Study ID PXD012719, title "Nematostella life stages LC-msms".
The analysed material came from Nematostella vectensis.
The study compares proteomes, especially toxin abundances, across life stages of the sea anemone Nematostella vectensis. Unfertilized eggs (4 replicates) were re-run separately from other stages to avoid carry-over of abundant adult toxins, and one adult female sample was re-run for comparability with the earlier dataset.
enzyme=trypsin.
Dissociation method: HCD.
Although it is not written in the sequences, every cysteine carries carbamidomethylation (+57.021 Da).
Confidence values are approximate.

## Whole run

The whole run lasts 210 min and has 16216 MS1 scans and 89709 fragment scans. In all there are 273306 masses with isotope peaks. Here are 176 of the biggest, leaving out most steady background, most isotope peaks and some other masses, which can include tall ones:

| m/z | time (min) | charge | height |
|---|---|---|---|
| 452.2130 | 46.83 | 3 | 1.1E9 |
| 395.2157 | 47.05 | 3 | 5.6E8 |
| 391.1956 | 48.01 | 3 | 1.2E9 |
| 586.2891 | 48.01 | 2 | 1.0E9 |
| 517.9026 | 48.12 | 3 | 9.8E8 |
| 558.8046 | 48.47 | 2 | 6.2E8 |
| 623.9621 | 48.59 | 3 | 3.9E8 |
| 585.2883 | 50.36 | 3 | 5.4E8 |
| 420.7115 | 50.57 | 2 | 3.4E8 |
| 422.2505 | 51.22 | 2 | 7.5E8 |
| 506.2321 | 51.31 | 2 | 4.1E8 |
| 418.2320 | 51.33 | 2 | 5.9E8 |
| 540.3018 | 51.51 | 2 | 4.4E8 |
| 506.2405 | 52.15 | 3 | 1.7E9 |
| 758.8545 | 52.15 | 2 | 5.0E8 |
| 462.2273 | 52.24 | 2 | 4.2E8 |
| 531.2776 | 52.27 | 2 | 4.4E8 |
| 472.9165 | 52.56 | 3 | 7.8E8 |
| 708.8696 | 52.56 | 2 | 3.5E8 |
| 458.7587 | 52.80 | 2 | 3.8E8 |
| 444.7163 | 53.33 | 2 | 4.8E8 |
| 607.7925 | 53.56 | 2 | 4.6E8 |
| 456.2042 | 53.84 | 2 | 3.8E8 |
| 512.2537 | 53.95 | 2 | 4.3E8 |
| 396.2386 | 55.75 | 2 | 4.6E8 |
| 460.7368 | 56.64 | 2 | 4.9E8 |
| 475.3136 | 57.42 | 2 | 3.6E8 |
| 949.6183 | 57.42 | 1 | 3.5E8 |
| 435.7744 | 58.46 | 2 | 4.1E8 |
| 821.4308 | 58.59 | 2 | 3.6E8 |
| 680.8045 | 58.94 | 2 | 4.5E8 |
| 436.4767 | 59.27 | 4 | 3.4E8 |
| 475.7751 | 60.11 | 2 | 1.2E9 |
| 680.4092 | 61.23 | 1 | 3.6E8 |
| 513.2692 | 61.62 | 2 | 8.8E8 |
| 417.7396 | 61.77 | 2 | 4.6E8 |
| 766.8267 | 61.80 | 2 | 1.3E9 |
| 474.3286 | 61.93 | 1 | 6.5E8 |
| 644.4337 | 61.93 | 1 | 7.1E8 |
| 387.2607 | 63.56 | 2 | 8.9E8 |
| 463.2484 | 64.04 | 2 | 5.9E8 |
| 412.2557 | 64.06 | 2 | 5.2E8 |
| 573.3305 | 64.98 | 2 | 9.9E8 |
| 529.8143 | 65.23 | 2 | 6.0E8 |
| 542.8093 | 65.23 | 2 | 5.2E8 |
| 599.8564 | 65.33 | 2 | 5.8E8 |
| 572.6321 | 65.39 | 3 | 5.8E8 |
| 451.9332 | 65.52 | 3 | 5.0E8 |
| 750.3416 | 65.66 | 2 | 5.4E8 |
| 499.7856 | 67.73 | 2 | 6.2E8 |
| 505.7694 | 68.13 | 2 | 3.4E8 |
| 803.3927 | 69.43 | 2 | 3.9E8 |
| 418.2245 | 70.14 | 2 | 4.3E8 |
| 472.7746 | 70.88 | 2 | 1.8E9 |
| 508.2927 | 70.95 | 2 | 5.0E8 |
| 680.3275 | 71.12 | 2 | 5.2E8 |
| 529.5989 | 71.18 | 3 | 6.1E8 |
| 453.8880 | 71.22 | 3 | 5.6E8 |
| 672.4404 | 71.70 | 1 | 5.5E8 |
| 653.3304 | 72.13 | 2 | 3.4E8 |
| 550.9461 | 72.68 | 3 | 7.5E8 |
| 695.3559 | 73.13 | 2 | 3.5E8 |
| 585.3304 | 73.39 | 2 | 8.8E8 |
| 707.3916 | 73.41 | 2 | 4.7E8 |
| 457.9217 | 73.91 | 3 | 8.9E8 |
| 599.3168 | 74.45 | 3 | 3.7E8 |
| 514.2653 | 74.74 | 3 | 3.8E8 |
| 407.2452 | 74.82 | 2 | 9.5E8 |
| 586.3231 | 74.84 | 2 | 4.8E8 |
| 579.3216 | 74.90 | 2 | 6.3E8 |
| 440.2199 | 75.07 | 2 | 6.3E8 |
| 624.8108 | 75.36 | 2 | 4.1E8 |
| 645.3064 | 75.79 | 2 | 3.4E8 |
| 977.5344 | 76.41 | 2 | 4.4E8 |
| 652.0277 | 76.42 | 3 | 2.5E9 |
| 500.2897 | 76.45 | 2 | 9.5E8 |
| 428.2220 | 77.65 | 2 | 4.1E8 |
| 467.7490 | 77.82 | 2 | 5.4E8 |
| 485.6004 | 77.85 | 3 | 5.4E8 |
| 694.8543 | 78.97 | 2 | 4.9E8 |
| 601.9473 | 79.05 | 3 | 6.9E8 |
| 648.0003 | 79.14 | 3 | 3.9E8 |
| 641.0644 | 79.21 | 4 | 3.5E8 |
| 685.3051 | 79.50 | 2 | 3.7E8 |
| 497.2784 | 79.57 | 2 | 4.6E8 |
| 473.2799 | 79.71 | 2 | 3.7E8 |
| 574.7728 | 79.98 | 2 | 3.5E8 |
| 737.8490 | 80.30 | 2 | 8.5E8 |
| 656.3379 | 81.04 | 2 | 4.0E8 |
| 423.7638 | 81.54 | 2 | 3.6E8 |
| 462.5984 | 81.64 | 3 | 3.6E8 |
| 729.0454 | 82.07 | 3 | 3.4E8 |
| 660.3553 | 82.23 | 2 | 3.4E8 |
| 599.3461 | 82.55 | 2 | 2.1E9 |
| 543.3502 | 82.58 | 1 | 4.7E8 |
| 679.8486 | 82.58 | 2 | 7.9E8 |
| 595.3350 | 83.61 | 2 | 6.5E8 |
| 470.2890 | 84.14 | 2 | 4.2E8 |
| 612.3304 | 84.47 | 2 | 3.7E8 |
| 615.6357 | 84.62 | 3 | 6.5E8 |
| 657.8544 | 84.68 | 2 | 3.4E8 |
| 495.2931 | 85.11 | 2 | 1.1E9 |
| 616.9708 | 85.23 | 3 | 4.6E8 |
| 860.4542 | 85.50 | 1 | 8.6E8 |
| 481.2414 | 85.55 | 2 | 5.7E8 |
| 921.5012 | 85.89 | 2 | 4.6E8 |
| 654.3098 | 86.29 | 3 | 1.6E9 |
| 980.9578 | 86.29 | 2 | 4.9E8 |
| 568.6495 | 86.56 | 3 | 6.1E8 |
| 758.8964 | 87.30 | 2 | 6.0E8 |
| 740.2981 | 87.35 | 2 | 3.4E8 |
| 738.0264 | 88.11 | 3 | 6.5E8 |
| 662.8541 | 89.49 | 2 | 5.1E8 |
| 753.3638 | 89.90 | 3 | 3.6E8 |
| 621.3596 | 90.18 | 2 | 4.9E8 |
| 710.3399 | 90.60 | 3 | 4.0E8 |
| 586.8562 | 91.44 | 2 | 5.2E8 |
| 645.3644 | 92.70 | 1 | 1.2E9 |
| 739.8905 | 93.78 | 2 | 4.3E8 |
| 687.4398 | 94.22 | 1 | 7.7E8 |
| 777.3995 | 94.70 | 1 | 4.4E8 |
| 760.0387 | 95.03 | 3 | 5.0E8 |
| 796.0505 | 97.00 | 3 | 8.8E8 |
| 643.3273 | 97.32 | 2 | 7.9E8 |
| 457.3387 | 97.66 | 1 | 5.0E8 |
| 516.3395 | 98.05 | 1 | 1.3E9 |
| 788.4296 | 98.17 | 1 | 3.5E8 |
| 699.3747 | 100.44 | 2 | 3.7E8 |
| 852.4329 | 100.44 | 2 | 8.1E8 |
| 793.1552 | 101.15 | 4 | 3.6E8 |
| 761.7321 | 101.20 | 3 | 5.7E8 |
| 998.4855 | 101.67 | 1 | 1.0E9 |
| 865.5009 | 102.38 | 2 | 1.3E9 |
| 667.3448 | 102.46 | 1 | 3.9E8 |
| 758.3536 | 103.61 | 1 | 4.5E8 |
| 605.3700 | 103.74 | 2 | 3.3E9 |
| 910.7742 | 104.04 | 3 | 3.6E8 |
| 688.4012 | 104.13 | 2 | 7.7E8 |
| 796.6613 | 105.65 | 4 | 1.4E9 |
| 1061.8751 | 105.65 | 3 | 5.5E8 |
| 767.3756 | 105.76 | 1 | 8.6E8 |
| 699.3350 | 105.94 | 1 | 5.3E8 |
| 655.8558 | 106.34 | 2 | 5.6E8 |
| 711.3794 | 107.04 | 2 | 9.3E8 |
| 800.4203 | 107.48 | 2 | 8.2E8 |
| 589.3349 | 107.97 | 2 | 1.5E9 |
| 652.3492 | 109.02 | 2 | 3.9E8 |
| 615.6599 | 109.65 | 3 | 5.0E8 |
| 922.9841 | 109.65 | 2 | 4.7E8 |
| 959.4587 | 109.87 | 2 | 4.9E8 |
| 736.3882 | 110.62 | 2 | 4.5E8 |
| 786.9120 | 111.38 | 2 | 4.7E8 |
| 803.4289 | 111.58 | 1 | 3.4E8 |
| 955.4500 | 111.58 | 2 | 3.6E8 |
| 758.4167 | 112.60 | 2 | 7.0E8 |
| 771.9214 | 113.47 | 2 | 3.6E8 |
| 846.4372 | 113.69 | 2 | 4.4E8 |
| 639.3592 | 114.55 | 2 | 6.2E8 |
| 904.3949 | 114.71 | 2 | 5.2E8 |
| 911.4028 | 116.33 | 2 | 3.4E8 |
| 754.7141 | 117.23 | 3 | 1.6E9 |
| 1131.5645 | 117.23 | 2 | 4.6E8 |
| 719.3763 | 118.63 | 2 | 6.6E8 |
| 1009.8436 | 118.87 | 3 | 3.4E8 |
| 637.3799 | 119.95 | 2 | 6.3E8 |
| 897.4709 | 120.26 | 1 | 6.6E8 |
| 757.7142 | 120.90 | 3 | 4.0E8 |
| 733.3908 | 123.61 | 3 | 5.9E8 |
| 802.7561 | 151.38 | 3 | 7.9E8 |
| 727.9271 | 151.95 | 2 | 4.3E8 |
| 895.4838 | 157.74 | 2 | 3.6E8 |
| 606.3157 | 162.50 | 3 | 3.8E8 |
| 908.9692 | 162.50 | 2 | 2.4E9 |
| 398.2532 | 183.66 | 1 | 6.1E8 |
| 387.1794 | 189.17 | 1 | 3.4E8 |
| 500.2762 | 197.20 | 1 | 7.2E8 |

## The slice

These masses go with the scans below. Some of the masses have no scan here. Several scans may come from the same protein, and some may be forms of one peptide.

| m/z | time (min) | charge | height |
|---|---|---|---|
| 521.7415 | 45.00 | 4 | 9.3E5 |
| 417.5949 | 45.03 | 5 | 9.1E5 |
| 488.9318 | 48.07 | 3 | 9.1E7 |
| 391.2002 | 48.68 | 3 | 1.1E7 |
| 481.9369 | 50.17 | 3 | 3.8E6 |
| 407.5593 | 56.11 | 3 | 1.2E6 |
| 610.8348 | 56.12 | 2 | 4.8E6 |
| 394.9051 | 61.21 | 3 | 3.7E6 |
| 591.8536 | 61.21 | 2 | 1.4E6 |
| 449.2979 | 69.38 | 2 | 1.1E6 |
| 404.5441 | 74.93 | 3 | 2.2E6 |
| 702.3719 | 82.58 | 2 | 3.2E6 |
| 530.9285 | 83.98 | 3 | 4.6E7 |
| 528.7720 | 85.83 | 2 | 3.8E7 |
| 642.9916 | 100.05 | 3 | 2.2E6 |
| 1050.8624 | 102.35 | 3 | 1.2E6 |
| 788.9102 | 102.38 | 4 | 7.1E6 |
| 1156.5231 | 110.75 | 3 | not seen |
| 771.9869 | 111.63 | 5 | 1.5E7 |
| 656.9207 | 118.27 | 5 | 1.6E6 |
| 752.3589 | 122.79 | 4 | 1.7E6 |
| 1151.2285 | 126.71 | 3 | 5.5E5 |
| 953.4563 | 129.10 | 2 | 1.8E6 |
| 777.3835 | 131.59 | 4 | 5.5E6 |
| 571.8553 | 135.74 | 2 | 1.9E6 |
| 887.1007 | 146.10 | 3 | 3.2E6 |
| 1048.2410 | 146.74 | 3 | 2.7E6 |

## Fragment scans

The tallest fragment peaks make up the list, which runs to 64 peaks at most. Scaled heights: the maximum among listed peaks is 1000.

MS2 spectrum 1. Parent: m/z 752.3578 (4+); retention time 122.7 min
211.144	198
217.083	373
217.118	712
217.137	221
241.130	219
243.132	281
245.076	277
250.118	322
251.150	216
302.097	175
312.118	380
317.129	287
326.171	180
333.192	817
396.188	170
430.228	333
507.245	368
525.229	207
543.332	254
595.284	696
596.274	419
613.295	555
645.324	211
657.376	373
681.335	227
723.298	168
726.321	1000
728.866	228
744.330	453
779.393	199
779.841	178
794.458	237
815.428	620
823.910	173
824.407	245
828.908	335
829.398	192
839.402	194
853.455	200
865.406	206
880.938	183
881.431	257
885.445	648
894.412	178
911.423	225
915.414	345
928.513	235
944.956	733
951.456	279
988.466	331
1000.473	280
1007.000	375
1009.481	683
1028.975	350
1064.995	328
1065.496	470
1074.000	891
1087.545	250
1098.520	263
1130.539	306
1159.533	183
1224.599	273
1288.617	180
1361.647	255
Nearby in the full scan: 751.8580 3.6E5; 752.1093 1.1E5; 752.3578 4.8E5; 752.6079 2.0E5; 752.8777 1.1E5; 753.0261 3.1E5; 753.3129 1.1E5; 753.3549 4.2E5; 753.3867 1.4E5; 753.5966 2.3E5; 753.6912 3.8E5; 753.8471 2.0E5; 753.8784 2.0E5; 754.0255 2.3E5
Ranking:
1. QAEVGGAMIEEGANWVHHVTDDNPIWK with an M+3 precursor | confident
Source protein: Amine oxidase domain-containing protein (NEMVEDRAFT_v1g201904, A7RTH2)
Annotation: internal-PI = 211.144, internal-TD = 217.083, internal-IE = 243.132, b3-17 = 312.118, internal-GGAM = 317.129, y2 = 333.192, b6-17 = 525.229, y4 = 543.332, b7-18 = 595.284, b7-17 = 596.274, b7 = 613.295, y5 = 657.376, y11(2+) = 681.335, b8-18 = 726.321, b8 = 744.330, y13(2+) = 823.910, y13(2+) isotope = 824.407, b9-18 = 839.402, y14(2+) = 880.938, y16(2+) = 944.956, y8 = 988.466, y17-18(2+) = 1000.473, y17(2+) = 1009.481, y18-18(2+) = 1064.995, y18-17(2+) = 1065.496, y18(2+) = 1074.000, y9 = 1087.545, y19(2+) = 1130.539, y10 = 1224.599, y23(2+) = 1288.617, y11 = 1361.647

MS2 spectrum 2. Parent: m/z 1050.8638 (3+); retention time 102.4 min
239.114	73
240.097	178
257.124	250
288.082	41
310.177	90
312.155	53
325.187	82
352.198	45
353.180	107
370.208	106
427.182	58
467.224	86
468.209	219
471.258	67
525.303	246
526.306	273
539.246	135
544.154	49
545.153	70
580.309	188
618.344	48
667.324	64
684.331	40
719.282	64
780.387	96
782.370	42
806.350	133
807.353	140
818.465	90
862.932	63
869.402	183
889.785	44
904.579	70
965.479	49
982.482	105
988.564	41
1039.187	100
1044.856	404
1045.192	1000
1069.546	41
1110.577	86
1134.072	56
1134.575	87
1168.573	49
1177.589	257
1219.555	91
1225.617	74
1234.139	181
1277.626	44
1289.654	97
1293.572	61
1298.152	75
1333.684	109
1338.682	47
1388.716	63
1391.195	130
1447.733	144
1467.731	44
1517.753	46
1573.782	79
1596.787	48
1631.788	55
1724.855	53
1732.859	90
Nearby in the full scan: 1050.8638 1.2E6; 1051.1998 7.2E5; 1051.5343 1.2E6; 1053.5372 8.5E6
Ranking:
1. QQLDAQLSENTVVKEELDKISSDGNVYK | confident
Source protein: Prefoldin subunit 6 (NEMVEDRAFT_v1g248362, A7T0K8)
Annotation: b2-18 = 239.114, b2-17 = 240.097, b2 = 257.124, y2 = 310.177, b3-18 = 352.198, b3-17 = 353.180, b3 = 370.208, b4-18 = 467.224, b4-17 = 468.209, b5-17 = 539.246, y5 = 580.309, b6 = 684.331, b7-17 = 780.387, y7 = 782.370, y15(2+) = 862.932, y8 = 869.402, y9 = 982.482, parent-18(3+) = 1044.856, parent-17(3+) = 1045.192, y19(2+) = 1069.546, y10 = 1110.577, y20(2+) = 1134.072, y20(2+) isotope = 1134.575, y21-18(2+) = 1168.573, y21(2+) = 1177.589, y11 = 1225.617, y22(2+) = 1234.139, b23-17(2+) = 1277.626, y23-17(2+) = 1289.654, y23(2+) = 1298.152, y24(2+) = 1333.684, y12 = 1338.682, y25(2+) = 1391.195, y26(2+) = 1447.733, y13 = 1467.731, y14 = 1596.787, y15 = 1724.855

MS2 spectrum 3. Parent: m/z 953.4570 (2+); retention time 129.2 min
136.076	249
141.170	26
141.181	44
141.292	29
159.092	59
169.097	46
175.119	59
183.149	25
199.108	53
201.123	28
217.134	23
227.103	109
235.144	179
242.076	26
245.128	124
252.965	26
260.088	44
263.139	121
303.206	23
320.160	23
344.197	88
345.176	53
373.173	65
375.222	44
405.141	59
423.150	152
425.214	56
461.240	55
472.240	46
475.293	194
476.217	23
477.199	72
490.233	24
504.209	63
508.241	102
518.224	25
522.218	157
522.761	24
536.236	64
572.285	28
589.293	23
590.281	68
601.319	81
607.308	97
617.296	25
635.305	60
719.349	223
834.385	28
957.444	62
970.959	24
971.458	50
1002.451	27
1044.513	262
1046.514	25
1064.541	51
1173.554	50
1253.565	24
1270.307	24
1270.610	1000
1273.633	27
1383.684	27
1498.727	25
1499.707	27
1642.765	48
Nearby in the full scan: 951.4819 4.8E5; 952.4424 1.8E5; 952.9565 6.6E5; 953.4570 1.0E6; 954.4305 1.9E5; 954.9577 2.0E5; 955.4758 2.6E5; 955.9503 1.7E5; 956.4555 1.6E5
Ranking:
1. VYGSDIPEPIDFFYSR with an M+1 precursor | confident
Source protein: Amine oxidase domain-containing protein (NEMVEDRAFT_v1g201904, A7RTH2)
Annotation: imm Y = 136.076, y1 = 175.119, internal-PE-28 = 199.108, internal-PE = 227.103, a2 = 235.144, internal-GSD-18 = 242.076, b2-18 = 245.128, internal-GSD = 260.088, b2 = 263.139, b3 = 320.160, internal-GSDI = 373.173, internal-YGSD = 423.150, y3 = 425.214, b5-18 = 504.209, b5 = 522.218, y8(2+) = 522.761, y4 = 572.285, a6 = 607.308, b6-18 = 617.296, b6 = 635.305, y5 = 719.349, y6 = 834.385, y8 = 1044.513, y9 = 1173.554, y10-17 = 1253.565, y10 = 1270.610, y11 = 1383.684, y12 = 1498.727, y14 = 1642.765

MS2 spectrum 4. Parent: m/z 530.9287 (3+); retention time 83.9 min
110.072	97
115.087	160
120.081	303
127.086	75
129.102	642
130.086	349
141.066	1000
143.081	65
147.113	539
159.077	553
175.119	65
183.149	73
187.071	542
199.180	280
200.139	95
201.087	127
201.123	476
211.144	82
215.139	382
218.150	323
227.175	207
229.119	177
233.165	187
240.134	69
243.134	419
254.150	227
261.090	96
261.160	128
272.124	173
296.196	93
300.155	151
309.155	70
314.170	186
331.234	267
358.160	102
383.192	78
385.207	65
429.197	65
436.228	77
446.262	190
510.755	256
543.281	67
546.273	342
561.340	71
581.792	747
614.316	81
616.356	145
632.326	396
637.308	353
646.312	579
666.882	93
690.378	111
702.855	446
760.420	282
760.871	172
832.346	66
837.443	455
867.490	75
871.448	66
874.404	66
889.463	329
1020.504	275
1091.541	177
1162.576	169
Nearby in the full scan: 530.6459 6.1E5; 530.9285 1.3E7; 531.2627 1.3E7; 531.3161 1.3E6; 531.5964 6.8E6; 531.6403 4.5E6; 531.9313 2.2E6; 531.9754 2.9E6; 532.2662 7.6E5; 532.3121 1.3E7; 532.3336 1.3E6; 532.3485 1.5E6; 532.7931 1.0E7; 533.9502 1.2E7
Ranking:
1. DALESRYFPEHAR | tentative
Source protein: Drosha (U3MMT8), if the peptide is right
Annotation: imm H = 110.072, imm F = 120.081, a2 = 159.077, y1 = 175.119, b2 = 187.071, b3 = 300.155, internal-ALE = 314.170, b4 = 429.197, y9(2+) = 581.792, y10-18(2+) = 637.308, y10(2+) = 646.312, y11(2+) = 702.855, y9 = 1162.576

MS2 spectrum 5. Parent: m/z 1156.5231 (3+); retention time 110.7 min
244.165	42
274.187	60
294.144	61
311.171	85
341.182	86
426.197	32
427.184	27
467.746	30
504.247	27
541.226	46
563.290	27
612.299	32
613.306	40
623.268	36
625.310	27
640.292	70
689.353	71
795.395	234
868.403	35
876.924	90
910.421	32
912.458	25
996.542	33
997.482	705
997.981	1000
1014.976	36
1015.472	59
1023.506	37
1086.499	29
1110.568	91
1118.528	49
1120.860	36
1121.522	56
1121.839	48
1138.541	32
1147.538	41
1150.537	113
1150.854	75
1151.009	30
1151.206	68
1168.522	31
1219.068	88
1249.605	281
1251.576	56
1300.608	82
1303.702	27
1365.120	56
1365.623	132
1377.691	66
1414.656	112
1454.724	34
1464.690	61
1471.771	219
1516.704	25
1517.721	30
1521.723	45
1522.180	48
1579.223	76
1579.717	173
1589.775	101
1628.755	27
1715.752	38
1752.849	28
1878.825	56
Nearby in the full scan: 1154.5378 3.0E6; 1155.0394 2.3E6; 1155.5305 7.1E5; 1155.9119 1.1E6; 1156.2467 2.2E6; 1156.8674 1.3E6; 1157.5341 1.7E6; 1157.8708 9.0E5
Ranking:
1. NPVDDVVEYHGVDFEYPDKPELDSFSAEVR | fairly confident
Source protein: Amine oxidase domain-containing protein (NEMVEDRAFT_v1g201904, A7RTH2)
Annotation: y2 = 274.187, b3-17 = 294.144, b3 = 311.171, internal-PDK = 341.182, b4 = 426.197, internal-PVDD = 427.184, internal-YPDK = 504.247, b5 = 541.226, a6 = 612.299, b6-17 = 623.268, y11(2+) = 625.310, b6 = 640.292, y12(2+) = 689.353, y7 = 795.395, b8 = 868.403, y15(2+) = 876.924, y8 = 910.421, y17(2+) = 1014.976, y17(2+) isotope = 1015.472, y9 = 1023.506, y20(2+) = 1150.537, parent-17(3+) = 1150.854, b10 = 1168.522, y21(2+) = 1219.068, y11 = 1249.605, y22(2+) = 1300.608, y23(2+) = 1365.120, y23(2+) isotope = 1365.623, y12 = 1377.691, y24(2+) = 1414.656, y27(2+) = 1579.223, y27(2+) isotope = 1579.717, y14 = 1589.775, y28(2+) = 1628.755, b15 = 1715.752, y15 = 1752.849, b16 = 1878.825

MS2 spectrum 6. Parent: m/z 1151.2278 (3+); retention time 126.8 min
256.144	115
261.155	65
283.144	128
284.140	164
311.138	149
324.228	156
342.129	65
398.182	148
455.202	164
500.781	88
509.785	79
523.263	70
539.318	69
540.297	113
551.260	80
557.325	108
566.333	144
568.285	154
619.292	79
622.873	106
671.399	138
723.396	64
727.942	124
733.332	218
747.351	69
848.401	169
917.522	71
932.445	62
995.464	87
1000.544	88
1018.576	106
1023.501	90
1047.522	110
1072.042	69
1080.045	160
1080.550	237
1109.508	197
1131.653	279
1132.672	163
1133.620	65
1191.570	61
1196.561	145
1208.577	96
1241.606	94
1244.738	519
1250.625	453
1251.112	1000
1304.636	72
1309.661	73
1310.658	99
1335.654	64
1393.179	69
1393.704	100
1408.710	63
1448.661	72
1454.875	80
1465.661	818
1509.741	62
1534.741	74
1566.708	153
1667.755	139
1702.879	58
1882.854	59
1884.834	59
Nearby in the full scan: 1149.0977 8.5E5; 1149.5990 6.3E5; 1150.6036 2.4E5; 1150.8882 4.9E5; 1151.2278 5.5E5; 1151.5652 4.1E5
Ranking:
1. YFAPWN(deam)GIPEDPVTGSAHTVLGSYWSNQLNK with an M+2 precursor | leaning
2. YFAPWNGIPEDPVTGSAHTVLGSYWSNQLNK with an M+3 precursor | doubtful
Source protein: Phenazine biosynthesis-like domain-containing protein (NEMVEDRAFT_v1g234942, A7S540)
Annotation (top candidate): y2 = 261.155, a2 = 283.144, b2 = 311.138, internal-PED = 342.129, b8-18 = 932.445, y28(3+) = 1023.501, y20(2+) = 1080.045, y20(2+) isotope = 1080.550, y10 = 1196.561, y23-18(2+) = 1241.606, y23(2+) = 1250.625, y11 = 1309.661, y11 isotope = 1310.658, y25(2+) = 1335.654, y26(2+) = 1393.179, y12 = 1408.710, b27-18(2+) = 1465.661, y13 = 1509.741, y28(2+) = 1534.741

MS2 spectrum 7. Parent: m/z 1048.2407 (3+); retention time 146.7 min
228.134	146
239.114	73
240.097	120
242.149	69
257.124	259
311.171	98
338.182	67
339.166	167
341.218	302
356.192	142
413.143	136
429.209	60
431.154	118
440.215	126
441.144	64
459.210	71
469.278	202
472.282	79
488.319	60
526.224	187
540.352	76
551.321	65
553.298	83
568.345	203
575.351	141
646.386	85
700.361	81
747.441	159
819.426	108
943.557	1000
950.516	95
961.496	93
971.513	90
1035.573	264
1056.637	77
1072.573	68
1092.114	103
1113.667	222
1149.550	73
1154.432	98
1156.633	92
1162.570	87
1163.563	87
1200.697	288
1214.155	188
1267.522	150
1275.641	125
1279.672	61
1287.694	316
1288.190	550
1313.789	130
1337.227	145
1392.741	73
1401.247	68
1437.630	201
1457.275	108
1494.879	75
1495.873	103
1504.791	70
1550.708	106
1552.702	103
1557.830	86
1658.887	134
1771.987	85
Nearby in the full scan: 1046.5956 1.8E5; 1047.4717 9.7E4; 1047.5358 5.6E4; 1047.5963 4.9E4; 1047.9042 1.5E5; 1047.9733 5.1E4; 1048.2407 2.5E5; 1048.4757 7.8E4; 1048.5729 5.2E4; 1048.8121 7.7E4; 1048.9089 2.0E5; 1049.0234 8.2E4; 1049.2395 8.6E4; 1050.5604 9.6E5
Ranking:
1. LVQQVFDELGLQLTDELSGLPVTASGVGKK with an M+1 precursor | confident
Source protein: Charged multivesicular body protein 2a (NEMVEDRAFT_v1g236739, A7RY62)
Annotation: internal-VQ = 228.134, internal-LQ = 242.149, internal-QQ = 257.124, b3 = 341.218, internal-VQQ = 356.192, internal-LTDE = 459.210, b4 = 469.278, y10(2+) = 472.282, y5 = 488.319, a5 = 540.352, b5-17 = 551.321, b5 = 568.345, y6 = 575.351, y7 = 646.386, y8 = 747.441, y10 = 943.557, y19(2+) = 950.516, y21(2+) = 1035.573, y11 = 1056.637, b9 = 1072.573, y22(2+) = 1092.114, y12 = 1113.667, y23(2+) = 1156.633, y13 = 1200.697, y24(2+) = 1214.155, y25(2+) = 1287.694, y25(2+) isotope = 1288.190, y14 = 1313.789, y26(2+) = 1337.227, y27-17(2+) = 1392.741, y27(2+) = 1401.247, y16 = 1557.830, y17 = 1658.887, y18 = 1771.987

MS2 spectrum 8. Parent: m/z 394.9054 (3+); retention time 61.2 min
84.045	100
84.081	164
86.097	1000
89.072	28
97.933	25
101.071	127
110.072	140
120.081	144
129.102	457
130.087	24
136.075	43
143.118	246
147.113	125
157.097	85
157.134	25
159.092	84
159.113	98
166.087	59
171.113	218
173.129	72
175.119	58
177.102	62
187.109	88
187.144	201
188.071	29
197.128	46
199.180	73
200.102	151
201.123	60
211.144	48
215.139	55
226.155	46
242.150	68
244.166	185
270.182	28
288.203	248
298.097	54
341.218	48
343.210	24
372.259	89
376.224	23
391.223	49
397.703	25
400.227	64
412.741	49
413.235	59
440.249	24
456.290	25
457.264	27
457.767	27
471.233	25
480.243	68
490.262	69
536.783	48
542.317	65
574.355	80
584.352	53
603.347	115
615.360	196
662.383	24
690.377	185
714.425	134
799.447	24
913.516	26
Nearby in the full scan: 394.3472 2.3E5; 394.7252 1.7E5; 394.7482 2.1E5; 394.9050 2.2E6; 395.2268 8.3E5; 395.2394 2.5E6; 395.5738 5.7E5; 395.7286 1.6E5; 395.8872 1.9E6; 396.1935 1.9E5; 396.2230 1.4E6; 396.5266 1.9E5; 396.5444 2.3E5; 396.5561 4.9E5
Ranking:
1. VGLAQVGWKPK | confident
Source protein: Amine oxidase domain-containing protein (NEMVEDRAFT_v1g201904, A7RTH2)
Annotation: imm Q-17 = 84.045, imm K-17 = 84.081, imm L/I = 86.097, imm Q = 101.071, a2 = 129.102, y1-17 = 130.087, internal-GL-28 = 143.118, y1 = 147.113, b2 = 157.097, imm W = 159.092, internal-GL = 171.113, internal-AQ = 200.102, y2-18 = 226.155, internal-GLA = 242.150, y2 = 244.166, b3 = 270.182, b4 = 341.218, y3 = 372.259, y7-17(2+) = 413.235, y8(2+) = 457.264, y8(2+) isotope = 457.767, internal-QVGW = 471.233, y10(2+) = 542.317, y5 = 615.360, y6 = 714.425, y8 = 913.516

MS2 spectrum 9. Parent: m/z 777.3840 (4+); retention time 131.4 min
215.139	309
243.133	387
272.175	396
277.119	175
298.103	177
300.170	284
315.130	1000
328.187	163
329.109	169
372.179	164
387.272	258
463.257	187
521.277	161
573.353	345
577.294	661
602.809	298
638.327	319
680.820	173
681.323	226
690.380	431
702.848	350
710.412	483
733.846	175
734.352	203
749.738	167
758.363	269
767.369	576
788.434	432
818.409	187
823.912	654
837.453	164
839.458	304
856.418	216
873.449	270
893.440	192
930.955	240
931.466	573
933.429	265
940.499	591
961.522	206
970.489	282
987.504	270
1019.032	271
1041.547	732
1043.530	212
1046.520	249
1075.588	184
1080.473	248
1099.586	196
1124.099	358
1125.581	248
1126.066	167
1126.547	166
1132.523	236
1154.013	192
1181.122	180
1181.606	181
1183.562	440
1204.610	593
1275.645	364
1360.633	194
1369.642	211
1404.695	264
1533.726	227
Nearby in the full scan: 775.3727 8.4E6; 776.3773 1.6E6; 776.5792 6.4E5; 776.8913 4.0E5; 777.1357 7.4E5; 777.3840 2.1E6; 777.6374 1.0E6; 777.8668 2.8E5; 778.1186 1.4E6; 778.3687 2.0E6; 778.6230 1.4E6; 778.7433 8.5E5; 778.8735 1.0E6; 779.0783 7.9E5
Ranking:
1. NAEIGNKEFELDVLEEAYTTEHWLVR with an M+1 precursor | confident
Source protein: Dolichyl-diphosphooligosaccharide--protein glycosyltransferase subunit STT3A (NEMVEDRAFT_v1g180767, A7RQD2)
Annotation: internal-EI-28 = 215.139, internal-EI = 243.133, internal-WL-28 = 272.175, internal-EF = 277.119, b3-17 = 298.103, internal-WL = 300.170, b3 = 315.130, internal-LDV = 328.187, internal-LEE = 372.179, y3 = 387.272, y8(2+) = 521.277, y4 = 573.353, y9(2+) = 602.809, y10(2+) = 638.327, b12(2+) = 680.820, b12(2+) isotope = 681.323, y11(2+) = 702.848, y5 = 710.412, y12-18(2+) = 758.363, y12(2+) = 767.369, y13(2+) = 823.912, y6 = 839.458, b8 = 856.418, y14(2+) = 873.449, y22(3+) = 893.440, y15(2+) = 930.955, y7 = 940.499, y16(2+) = 987.504, y8 = 1041.547, b10 = 1132.523, y9 = 1204.610, y10 = 1275.645, b12 = 1360.633, y11 = 1404.695, y12 = 1533.726

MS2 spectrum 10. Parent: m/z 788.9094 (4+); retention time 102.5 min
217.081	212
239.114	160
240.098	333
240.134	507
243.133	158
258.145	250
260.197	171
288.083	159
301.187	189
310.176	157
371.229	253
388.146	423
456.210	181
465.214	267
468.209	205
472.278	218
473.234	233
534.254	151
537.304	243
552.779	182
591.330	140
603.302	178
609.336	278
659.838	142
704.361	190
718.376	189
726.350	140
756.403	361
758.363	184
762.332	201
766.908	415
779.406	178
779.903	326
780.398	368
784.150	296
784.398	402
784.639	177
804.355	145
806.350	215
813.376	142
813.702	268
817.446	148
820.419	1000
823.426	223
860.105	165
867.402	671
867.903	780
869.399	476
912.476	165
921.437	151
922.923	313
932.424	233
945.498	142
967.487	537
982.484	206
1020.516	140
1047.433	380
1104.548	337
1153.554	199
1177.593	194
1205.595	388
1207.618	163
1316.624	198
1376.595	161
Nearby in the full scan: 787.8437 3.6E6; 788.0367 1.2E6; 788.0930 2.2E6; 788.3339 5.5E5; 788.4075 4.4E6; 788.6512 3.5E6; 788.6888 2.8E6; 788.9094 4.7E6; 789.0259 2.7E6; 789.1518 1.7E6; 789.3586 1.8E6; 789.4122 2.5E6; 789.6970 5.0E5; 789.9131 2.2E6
Ranking:
1. QQLDAQLSENTVVKEELDKISSDGNVYK with an M+2 precursor | tentative
Source protein: Prefoldin subunit 6 (NEMVEDRAFT_v1g248362, A7T0K8), if the peptide is right
Annotation: b2-18 = 239.114, b2-17 = 240.098, y2 = 310.176, b4-17 = 468.209, b7-18 = 779.406, parent-17(4+) = 784.150, parent-17(4+) isotope = 784.398, y8 = 869.399, y16(2+) = 912.476, y9 = 982.484, y21(2+) = 1177.593

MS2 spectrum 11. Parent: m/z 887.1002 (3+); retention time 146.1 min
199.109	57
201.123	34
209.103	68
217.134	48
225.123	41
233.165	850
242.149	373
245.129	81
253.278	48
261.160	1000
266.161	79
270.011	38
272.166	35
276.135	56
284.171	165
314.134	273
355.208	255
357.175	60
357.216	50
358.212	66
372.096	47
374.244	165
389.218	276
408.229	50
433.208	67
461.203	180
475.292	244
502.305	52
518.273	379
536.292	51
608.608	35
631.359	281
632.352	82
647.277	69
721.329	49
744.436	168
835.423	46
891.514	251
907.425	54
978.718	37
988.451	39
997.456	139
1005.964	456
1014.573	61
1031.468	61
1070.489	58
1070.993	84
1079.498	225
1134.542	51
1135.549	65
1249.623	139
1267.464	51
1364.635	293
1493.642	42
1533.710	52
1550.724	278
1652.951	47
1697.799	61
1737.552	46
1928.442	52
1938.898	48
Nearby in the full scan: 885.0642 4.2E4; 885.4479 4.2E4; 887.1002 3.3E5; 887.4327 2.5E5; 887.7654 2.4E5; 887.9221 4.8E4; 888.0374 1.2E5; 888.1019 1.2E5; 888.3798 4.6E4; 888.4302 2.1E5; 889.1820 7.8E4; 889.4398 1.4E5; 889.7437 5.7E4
Ranking:
1. IFLQFPTDFWDDNEFILYAHK | confident
Source protein: Amine oxidase domain-containing protein (NEMVEDRAFT_v1g201904, A7RTH2)
Annotation: internal-PT = 199.109, internal-AH = 209.103, internal-FP-28 = 217.134, a2 = 233.165, internal-LQ = 242.149, internal-FP = 245.129, b2 = 261.160, y2-18 = 266.161, internal-QF = 276.135, y2 = 284.171, internal-PTD = 314.134, y3 = 355.208, b3 = 374.244, internal-FLQ = 389.218, internal-FPTD = 461.203, b4 = 502.305, y4 = 518.273, y5 = 631.359, b5-17 = 632.352, y6 = 744.436, y7 = 891.514, y16-17(2+) = 997.456, y16(2+) = 1005.964, y17-18(2+) = 1070.489, y17-17(2+) = 1070.993, y17(2+) = 1079.498, y10 = 1249.623, y11 = 1364.635, y12-17 = 1533.710, y12 = 1550.724, y13 = 1697.799

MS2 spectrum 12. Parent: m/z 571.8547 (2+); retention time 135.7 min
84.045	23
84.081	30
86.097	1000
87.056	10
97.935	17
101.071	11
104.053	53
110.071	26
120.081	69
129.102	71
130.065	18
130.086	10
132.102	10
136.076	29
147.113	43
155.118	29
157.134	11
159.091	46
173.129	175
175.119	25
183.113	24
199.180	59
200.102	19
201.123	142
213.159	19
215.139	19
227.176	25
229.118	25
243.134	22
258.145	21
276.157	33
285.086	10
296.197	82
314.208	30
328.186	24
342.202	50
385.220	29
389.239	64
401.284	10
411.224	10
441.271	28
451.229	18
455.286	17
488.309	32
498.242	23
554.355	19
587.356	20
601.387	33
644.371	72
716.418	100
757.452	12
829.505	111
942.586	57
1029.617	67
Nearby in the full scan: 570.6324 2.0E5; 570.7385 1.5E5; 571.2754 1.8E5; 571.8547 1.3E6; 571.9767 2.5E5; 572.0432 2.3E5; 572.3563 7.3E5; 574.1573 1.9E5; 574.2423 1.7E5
Ranking:
1. LSLLDLVLEK | confident
Source protein: Uncharacterized protein (NEMVEDRAFT_v1g210921, A7SE97)
Annotation: imm E-18 = 84.045, imm K-17 = 84.081, imm L/I = 86.097, y1-18 = 129.102, y1-17 = 130.086, y1 = 147.113, a2 = 173.129, b2-18 = 183.113, internal-LL-28 = 199.180, b2 = 201.123, internal-LV = 213.159, internal-LE-28 = 215.139, internal-LL = 227.176, internal-LD = 229.118, internal-LE = 243.134, y2-18 = 258.145, y2 = 276.157, b3-18 = 296.197, b3 = 314.208, internal-DLV = 328.186, internal-LLD = 342.202, y3 = 389.239, internal-LDLV = 441.271, internal-LLDL = 455.286, y4 = 488.309, y5 = 601.387, y6 = 716.418, y7 = 829.505, y8 = 942.586, y9 = 1029.617

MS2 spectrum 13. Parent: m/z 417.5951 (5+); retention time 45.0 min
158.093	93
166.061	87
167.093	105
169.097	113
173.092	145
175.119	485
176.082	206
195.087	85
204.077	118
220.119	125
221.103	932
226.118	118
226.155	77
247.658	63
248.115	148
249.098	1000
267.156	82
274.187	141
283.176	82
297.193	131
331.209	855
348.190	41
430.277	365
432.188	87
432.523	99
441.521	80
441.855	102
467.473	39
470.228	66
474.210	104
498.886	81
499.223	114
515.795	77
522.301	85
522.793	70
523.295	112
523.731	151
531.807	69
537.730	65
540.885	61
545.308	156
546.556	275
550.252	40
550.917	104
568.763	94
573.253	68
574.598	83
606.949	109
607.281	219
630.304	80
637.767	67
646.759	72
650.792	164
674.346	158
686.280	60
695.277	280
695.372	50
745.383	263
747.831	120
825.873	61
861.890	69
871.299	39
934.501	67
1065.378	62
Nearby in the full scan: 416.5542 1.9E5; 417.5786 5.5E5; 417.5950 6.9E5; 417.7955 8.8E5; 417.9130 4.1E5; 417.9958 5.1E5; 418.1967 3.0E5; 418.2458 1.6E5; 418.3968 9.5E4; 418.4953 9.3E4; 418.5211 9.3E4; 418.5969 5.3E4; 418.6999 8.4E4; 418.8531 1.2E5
Ranking:
1. QHPAGVGHSNCGHAEDVGVR | confident
Source protein: SRCR domain-containing protein (NEMVEDRAFT_v1g43311, A7SUV4)
Annotation: y1-17 = 158.093, internal-GH-28 = 167.093, internal-PA = 169.097, y1 = 175.119, internal-GH = 195.087, internal-PAG = 226.118, b2-18 = 248.115, b2-17 = 249.098, y2 = 274.187, y3 = 331.209, y4 = 430.277, b5-17 = 474.210, y14(3+) = 498.886, y14(3+) isotope = 499.223, y5 = 545.308, y10(2+) = 550.252, y16(3+) = 550.917, b11(2+) = 573.253, y17(3+) = 574.598, y18(3+) = 606.949, y11(2+) = 607.281, b7-17 = 630.304, y12(2+) = 650.792, y6 = 674.346, y7 = 745.383, y14(2+) = 747.831, y16(2+) = 825.873

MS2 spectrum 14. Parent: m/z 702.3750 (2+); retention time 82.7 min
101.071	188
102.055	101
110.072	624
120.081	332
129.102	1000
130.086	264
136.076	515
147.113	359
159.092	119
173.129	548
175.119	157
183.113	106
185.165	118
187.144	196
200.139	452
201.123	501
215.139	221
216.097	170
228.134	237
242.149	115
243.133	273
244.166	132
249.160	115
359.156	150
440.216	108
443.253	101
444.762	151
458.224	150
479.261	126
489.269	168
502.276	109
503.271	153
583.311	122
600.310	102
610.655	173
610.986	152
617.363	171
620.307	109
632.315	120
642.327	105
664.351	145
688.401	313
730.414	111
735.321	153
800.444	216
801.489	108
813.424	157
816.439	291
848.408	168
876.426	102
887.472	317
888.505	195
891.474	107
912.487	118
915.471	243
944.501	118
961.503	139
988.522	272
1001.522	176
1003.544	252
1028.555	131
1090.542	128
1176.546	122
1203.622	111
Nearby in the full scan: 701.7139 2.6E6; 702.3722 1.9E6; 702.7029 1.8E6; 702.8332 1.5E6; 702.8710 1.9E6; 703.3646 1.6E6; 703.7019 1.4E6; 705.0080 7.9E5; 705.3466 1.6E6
Ranking:
1. TVIELLDNSNASK | confident
Source protein: Uncharacterized protein (NEMVEDRAFT_v1g245085, A7SGB2)
Annotation: imm E = 102.055, y1-18 = 129.102, y1-17 = 130.086, y1 = 147.113, a2 = 173.129, b2-18 = 183.113, b2 = 201.123, y7-18(2+) = 359.156, b4 = 443.253, y6 = 620.307, y7 = 735.321, y8 = 848.408, y9 = 961.503, y10 = 1090.542, y11 = 1203.622

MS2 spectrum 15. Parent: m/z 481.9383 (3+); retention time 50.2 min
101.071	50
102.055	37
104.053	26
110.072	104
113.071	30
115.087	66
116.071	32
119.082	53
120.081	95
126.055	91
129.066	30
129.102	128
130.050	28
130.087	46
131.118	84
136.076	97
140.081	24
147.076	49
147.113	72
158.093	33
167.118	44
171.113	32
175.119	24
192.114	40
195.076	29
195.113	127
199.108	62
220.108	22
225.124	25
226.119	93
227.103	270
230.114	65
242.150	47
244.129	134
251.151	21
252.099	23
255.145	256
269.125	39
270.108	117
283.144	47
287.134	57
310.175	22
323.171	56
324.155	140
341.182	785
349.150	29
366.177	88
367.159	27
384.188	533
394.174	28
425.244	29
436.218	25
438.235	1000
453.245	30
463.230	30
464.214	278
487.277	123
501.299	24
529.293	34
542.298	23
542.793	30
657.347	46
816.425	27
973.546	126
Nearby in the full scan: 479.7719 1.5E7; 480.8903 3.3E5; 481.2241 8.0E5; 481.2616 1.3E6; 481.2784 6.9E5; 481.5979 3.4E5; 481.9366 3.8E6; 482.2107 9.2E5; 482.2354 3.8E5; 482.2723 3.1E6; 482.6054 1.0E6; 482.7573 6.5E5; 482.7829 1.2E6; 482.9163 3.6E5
Ranking:
1. LQTQPVDRPVYK | fairly confident
Source protein: Mitochondrial carrier protein (NEMVEDRAFT_v1g210708, A7SDS4)
Annotation: imm Q = 101.071, y1-18 = 129.102, y1-17 = 130.087, imm Y = 136.076, y2-17(2+) = 147.076, y1 = 147.113, b2-17 = 225.124, b2 = 242.150, y2 = 310.175, b4-18 = 453.245, y8(2+) = 487.277, y9-18(2+) = 542.298, y9-17(2+) = 542.793, y11-17(2+) = 657.347, y8 = 973.546

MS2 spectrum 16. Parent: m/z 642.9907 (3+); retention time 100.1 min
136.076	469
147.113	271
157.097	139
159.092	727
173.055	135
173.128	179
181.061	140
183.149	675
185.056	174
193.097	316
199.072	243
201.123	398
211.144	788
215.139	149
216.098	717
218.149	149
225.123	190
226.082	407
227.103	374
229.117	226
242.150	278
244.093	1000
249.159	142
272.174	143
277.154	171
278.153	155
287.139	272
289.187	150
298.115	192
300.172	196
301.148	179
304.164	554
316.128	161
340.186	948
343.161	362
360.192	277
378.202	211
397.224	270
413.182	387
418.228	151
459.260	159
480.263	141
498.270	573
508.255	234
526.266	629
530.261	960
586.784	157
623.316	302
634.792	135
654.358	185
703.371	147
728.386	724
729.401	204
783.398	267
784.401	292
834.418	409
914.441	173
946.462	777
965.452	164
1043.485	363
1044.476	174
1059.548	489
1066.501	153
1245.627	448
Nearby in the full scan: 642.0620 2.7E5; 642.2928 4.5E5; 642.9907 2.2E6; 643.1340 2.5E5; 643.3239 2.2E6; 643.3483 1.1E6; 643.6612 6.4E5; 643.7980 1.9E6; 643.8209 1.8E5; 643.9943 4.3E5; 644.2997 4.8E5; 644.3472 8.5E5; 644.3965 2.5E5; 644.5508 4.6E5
Ranking:
1. NEVEPLWLYEHVEAAK | confident
Source protein: SAM domain-containing protein (NEMVEDRAFT_v1g244731, A7SEN6)
Annotation: imm Y = 136.076, y1 = 147.113, imm W = 159.092, y2-17 = 201.123, a2 = 216.098, y2 = 218.149, b2-18 = 226.082, b2 = 244.093, y3 = 289.187, internal-EPL = 340.186, b3 = 343.161, internal-PLW = 397.224, y4 = 418.228, internal-EPLW = 526.266, y10(2+) = 623.316, y6 = 654.358, y12(2+) = 728.386, y7 = 783.398, y8 = 946.462, y9 = 1059.548, y10 = 1245.627

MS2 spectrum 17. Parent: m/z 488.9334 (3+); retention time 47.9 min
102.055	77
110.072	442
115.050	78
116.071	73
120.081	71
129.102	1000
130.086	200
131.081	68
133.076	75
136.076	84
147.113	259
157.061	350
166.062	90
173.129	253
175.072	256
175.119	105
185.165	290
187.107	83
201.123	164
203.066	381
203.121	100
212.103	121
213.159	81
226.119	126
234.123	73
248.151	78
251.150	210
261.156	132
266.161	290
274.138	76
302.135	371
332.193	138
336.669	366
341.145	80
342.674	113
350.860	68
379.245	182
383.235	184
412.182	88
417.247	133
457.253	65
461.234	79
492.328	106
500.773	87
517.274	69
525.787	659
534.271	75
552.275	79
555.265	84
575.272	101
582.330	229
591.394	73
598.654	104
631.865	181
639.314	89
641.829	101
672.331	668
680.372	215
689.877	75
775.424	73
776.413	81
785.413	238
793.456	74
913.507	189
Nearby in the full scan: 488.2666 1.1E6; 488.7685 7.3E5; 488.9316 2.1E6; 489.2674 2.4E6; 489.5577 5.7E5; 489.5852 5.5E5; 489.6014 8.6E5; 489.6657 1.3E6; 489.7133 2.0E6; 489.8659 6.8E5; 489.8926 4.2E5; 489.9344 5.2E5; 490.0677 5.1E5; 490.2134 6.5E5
Ranking: no reliable match

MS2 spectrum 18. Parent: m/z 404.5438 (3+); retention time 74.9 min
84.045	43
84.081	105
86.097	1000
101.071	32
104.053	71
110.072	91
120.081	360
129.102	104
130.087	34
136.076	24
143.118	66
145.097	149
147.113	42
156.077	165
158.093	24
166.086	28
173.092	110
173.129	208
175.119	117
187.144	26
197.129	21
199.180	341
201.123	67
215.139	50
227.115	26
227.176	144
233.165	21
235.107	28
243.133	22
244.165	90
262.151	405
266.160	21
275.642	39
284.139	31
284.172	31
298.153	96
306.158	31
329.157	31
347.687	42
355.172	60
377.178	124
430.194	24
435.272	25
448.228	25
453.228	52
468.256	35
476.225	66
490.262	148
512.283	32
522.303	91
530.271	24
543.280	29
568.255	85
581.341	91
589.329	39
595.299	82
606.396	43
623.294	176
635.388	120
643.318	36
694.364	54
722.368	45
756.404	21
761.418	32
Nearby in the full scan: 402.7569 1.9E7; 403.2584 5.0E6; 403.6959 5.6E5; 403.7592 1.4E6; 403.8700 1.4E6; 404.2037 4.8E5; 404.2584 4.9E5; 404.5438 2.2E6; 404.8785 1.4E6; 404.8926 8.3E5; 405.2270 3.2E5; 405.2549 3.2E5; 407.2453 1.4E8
Ranking:
1. GRDFFVLDSR | confident
Source protein: Amine oxidase domain-containing protein (NEMVEDRAFT_v1g201904, A7RTH2)
Annotation: imm L/I = 86.097, imm F = 120.081, b3-18(2+) = 156.077, y1-17 = 158.093, y1 = 175.119, y2 = 262.151, b3 = 329.157, y3 = 377.178, a4 = 448.228, b4 = 476.225, y4 = 490.262, y5 = 589.329, a5 = 595.299, b5 = 623.294, a6 = 694.364, b6 = 722.368

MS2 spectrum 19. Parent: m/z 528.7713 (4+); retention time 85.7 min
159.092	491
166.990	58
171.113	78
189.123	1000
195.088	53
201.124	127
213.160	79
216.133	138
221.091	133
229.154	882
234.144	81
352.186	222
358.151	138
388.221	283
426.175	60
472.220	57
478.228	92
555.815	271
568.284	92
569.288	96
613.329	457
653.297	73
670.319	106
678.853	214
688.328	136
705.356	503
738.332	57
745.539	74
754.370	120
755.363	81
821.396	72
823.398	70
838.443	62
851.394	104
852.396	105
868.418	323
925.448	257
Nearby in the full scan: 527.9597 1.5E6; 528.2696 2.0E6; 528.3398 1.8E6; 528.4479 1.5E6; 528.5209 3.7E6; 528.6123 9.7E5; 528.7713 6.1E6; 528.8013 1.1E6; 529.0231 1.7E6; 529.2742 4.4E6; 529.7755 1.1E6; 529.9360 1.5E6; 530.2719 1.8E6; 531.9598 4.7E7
Ranking:
1. GHYPIWMDIDRPGLAPGSK with an M+2 precursor | fairly confident
Source protein: Amine oxidase domain-containing protein (NEMVEDRAFT_v1g201904, A7RTH2)
Annotation: imm W = 159.092, b2 = 195.088, y2-18 = 216.133, y2 = 234.144, b3 = 358.151, y4 = 388.221, y11(2+) = 555.815, b5 = 568.284, b5 isotope = 569.288, y12(2+) = 613.329, y13(2+) = 678.853, b6 = 754.370

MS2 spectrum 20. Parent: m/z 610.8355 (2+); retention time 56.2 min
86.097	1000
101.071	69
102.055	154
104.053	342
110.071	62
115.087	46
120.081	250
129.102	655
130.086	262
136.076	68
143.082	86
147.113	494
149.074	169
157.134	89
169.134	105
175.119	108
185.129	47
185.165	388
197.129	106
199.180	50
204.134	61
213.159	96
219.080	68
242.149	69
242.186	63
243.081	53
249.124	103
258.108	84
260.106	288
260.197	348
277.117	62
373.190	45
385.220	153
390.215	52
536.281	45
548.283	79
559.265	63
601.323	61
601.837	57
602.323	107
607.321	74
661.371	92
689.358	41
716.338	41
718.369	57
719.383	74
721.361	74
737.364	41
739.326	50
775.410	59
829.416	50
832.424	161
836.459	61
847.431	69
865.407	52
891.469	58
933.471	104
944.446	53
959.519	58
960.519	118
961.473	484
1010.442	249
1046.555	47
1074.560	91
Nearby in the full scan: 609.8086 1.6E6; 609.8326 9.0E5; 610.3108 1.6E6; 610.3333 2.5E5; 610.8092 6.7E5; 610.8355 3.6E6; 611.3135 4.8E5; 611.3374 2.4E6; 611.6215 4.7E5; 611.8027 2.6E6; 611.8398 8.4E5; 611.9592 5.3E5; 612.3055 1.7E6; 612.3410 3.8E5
Ranking:
1. RIDYINGEIK | confident
Source protein: Prefoldin subunit 6 (NEMVEDRAFT_v1g248362, A7T0K8)
Annotation: imm L/I = 86.097, imm E = 102.055, y1-18 = 129.102, y1-17 = 130.086, imm Y = 136.076, y1 = 147.113, y2-18 = 242.186, y2 = 260.197, b3 = 385.220, b4 = 548.283, parent-17(2+) = 602.323, b5 = 661.371, b6 = 775.410, b7 = 832.424, y7 = 836.459, y8-18 = 933.471, b8-17 = 944.446, b8 = 961.473, y9-18 = 1046.555, b9 = 1074.560

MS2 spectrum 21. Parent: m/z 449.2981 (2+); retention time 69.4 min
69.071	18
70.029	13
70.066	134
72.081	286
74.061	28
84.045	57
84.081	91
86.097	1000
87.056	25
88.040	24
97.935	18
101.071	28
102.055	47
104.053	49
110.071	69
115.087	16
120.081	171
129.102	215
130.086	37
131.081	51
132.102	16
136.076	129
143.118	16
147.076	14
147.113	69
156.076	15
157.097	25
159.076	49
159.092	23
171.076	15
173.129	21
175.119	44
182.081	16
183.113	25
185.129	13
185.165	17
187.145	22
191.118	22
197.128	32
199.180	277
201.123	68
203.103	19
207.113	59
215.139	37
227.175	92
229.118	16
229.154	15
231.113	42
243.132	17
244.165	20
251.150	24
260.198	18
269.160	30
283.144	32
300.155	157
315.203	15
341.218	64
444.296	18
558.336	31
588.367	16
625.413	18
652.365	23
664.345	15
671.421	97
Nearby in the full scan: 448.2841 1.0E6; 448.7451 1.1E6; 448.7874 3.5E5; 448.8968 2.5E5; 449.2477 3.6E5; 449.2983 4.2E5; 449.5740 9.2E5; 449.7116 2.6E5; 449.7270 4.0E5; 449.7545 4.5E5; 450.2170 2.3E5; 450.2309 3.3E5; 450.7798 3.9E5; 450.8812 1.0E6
Ranking:
1. IILNAVVR | tentative
Source protein: Amine oxidase domain-containing protein (NEMVEDRAFT_v1g201904, A7RTH2), if the peptide is right
Annotation: imm V = 72.081, imm L/I = 86.097, imm N = 87.056, y1 = 175.119, a2 = 199.180, b2 = 227.175, internal-ILN = 341.218, y4 = 444.296, y5 = 558.336, y6 = 671.421

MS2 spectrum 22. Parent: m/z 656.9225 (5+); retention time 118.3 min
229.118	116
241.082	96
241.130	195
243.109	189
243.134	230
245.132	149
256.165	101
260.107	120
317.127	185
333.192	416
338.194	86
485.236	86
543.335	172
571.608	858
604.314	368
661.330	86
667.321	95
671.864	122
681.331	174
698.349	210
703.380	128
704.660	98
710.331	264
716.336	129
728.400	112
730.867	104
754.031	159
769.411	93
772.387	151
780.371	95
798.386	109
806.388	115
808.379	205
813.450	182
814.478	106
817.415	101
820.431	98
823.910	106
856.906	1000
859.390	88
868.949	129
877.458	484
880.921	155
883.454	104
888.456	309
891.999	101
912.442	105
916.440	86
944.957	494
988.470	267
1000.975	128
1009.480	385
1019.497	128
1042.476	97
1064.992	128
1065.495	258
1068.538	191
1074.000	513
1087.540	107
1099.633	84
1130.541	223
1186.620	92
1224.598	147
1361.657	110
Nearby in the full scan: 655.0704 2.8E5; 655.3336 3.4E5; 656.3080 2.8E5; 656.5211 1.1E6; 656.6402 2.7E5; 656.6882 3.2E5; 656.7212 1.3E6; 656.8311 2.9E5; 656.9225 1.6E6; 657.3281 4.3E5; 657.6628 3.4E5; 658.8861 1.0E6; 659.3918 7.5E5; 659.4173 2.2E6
Ranking:
1. FKQAEVGGAMIEEGANWVHHVTDDNPIWK with an M+2 precursor | confident
Source protein: Amine oxidase domain-containing protein (NEMVEDRAFT_v1g201904, A7RTH2)
Annotation: internal-EV = 229.118, internal-GAN = 243.109, internal-IE = 243.134, internal-MI = 245.132, internal-GAM = 260.107, internal-GGAM = 317.127, y2 = 333.192, y4 = 543.335, b5 = 604.314, y11(2+) = 681.331, b6 = 703.380, y18(3+) = 716.336, y12(2+) = 730.867, y19(3+) = 754.031, b16-17(2+) = 808.379, b8 = 817.415, y13(2+) = 823.910, y14(2+) = 880.921, b9 = 888.456, y15(2+) = 916.440, y16(2+) = 944.957, y8 = 988.470, y17-17(2+) = 1000.975, y17(2+) = 1009.480, b10 = 1019.497, y18-18(2+) = 1064.992, y18-17(2+) = 1065.495, y18(2+) = 1074.000, y9 = 1087.540, y19(2+) = 1130.541, y10 = 1224.598, y11 = 1361.657

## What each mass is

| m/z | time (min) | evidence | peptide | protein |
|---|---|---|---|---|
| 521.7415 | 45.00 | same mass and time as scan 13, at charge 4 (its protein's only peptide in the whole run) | QHPAGVGHSNCGHAEDVGVR | SRCR domain-containing protein (A7SUV4) (rests on one peptide) |
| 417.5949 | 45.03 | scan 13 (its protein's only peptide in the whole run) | QHPAGVGHSNCGHAEDVGVR | SRCR domain-containing protein (A7SUV4) (rests on one peptide) |
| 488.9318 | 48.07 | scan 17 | unknown | - |
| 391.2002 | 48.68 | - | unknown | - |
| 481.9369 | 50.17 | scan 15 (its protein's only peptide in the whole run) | LQTQPVDRPVYK | Mitochondrial carrier protein (A7SDS4) (rests on one peptide) |
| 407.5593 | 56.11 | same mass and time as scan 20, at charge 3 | RIDYINGEIK | Prefoldin subunit 6 (A7T0K8) |
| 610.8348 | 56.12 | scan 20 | RIDYINGEIK | Prefoldin subunit 6 (A7T0K8) |
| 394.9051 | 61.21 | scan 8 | VGLAQVGWKPK | Amine oxidase domain-containing protein (A7RTH2) |
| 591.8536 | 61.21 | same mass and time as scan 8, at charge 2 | VGLAQVGWKPK | Amine oxidase domain-containing protein (A7RTH2) |
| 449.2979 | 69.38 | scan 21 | IILNAVVR (only a guess) | Amine oxidase domain-containing protein (A7RTH2), if the peptide is right |
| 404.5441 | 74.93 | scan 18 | GRDFFVLDSR | Amine oxidase domain-containing protein (A7RTH2) |
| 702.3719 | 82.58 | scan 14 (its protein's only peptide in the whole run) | TVIELLDNSNASK | Uncharacterized protein (A7SGB2) (rests on one peptide) |
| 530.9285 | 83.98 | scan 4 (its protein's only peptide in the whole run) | DALESRYFPEHAR (only a guess) | Drosha (U3MMT8), if the peptide is right (rests on one peptide) |
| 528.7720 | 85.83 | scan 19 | GHYPIWMDIDRPGLAPGSK with an M+2 precursor | Amine oxidase domain-containing protein (A7RTH2) |
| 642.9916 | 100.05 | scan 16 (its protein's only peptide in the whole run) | NEVEPLWLYEHVEAAK | SAM domain-containing protein (A7SEN6) (rests on one peptide) |
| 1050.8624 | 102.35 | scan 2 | QQLDAQLSENTVVKEELDKISSDGNVYK | Prefoldin subunit 6 (A7T0K8) |
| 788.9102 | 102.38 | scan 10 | QQLDAQLSENTVVKEELDKISSDGNVYK with an M+2 precursor (uncertain) | Prefoldin subunit 6 (A7T0K8), if the peptide is right |
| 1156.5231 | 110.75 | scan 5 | NPVDDVVEYHGVDFEYPDKPELDSFSAEVR | Amine oxidase domain-containing protein (A7RTH2) |
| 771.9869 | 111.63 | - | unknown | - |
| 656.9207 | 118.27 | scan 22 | FKQAEVGGAMIEEGANWVHHVTDDNPIWK with an M+2 precursor | Amine oxidase domain-containing protein (A7RTH2) |
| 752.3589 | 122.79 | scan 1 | QAEVGGAMIEEGANWVHHVTDDNPIWK with an M+3 precursor | Amine oxidase domain-containing protein (A7RTH2) |
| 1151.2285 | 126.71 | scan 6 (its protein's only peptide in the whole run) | YFAPWN(deam)GIPEDPVTGSAHTVLGSYWSNQLNK with an M+2 precursor (uncertain) | Phenazine biosynthesis-like domain-containing protein (A7S540) (rests on one peptide) |
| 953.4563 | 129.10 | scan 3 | VYGSDIPEPIDFFYSR with an M+1 precursor | Amine oxidase domain-containing protein (A7RTH2) |
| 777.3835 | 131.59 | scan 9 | NAEIGNKEFELDVLEEAYTTEHWLVR with an M+1 precursor | Dolichyl-diphosphooligosaccharide--protein glycosyltransferase subunit STT3A (A7RQD2) |
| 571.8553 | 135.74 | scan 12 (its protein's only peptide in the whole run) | LSLLDLVLEK | Uncharacterized protein (A7SE97) (rests on one peptide) |
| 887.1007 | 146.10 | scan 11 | IFLQFPTDFWDDNEFILYAHK | Amine oxidase domain-containing protein (A7RTH2) |
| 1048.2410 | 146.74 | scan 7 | LVQQVFDELGLQLTDELSGLPVTASGVGKK with an M+1 precursor | Charged multivesicular body protein 2a (A7RY62) |

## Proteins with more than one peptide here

- Scans 1, 3, 5, 8, 11, 18, 19 and 22: 8 peptides of Amine oxidase domain-containing protein (NEMVEDRAFT_v1g201904, A7RTH2). These scans cover residues 68-96, 142-192, 279-299, 302-320 and 353-368 of its 456 residues. Scan 21 may belong here too.
- Scans 2 and 20: 2 peptides of Prefoldin subunit 6 (NEMVEDRAFT_v1g248362, A7T0K8). These scans cover residues 34-61 and 82-91 of its 129 residues. Scan 10 may belong here too.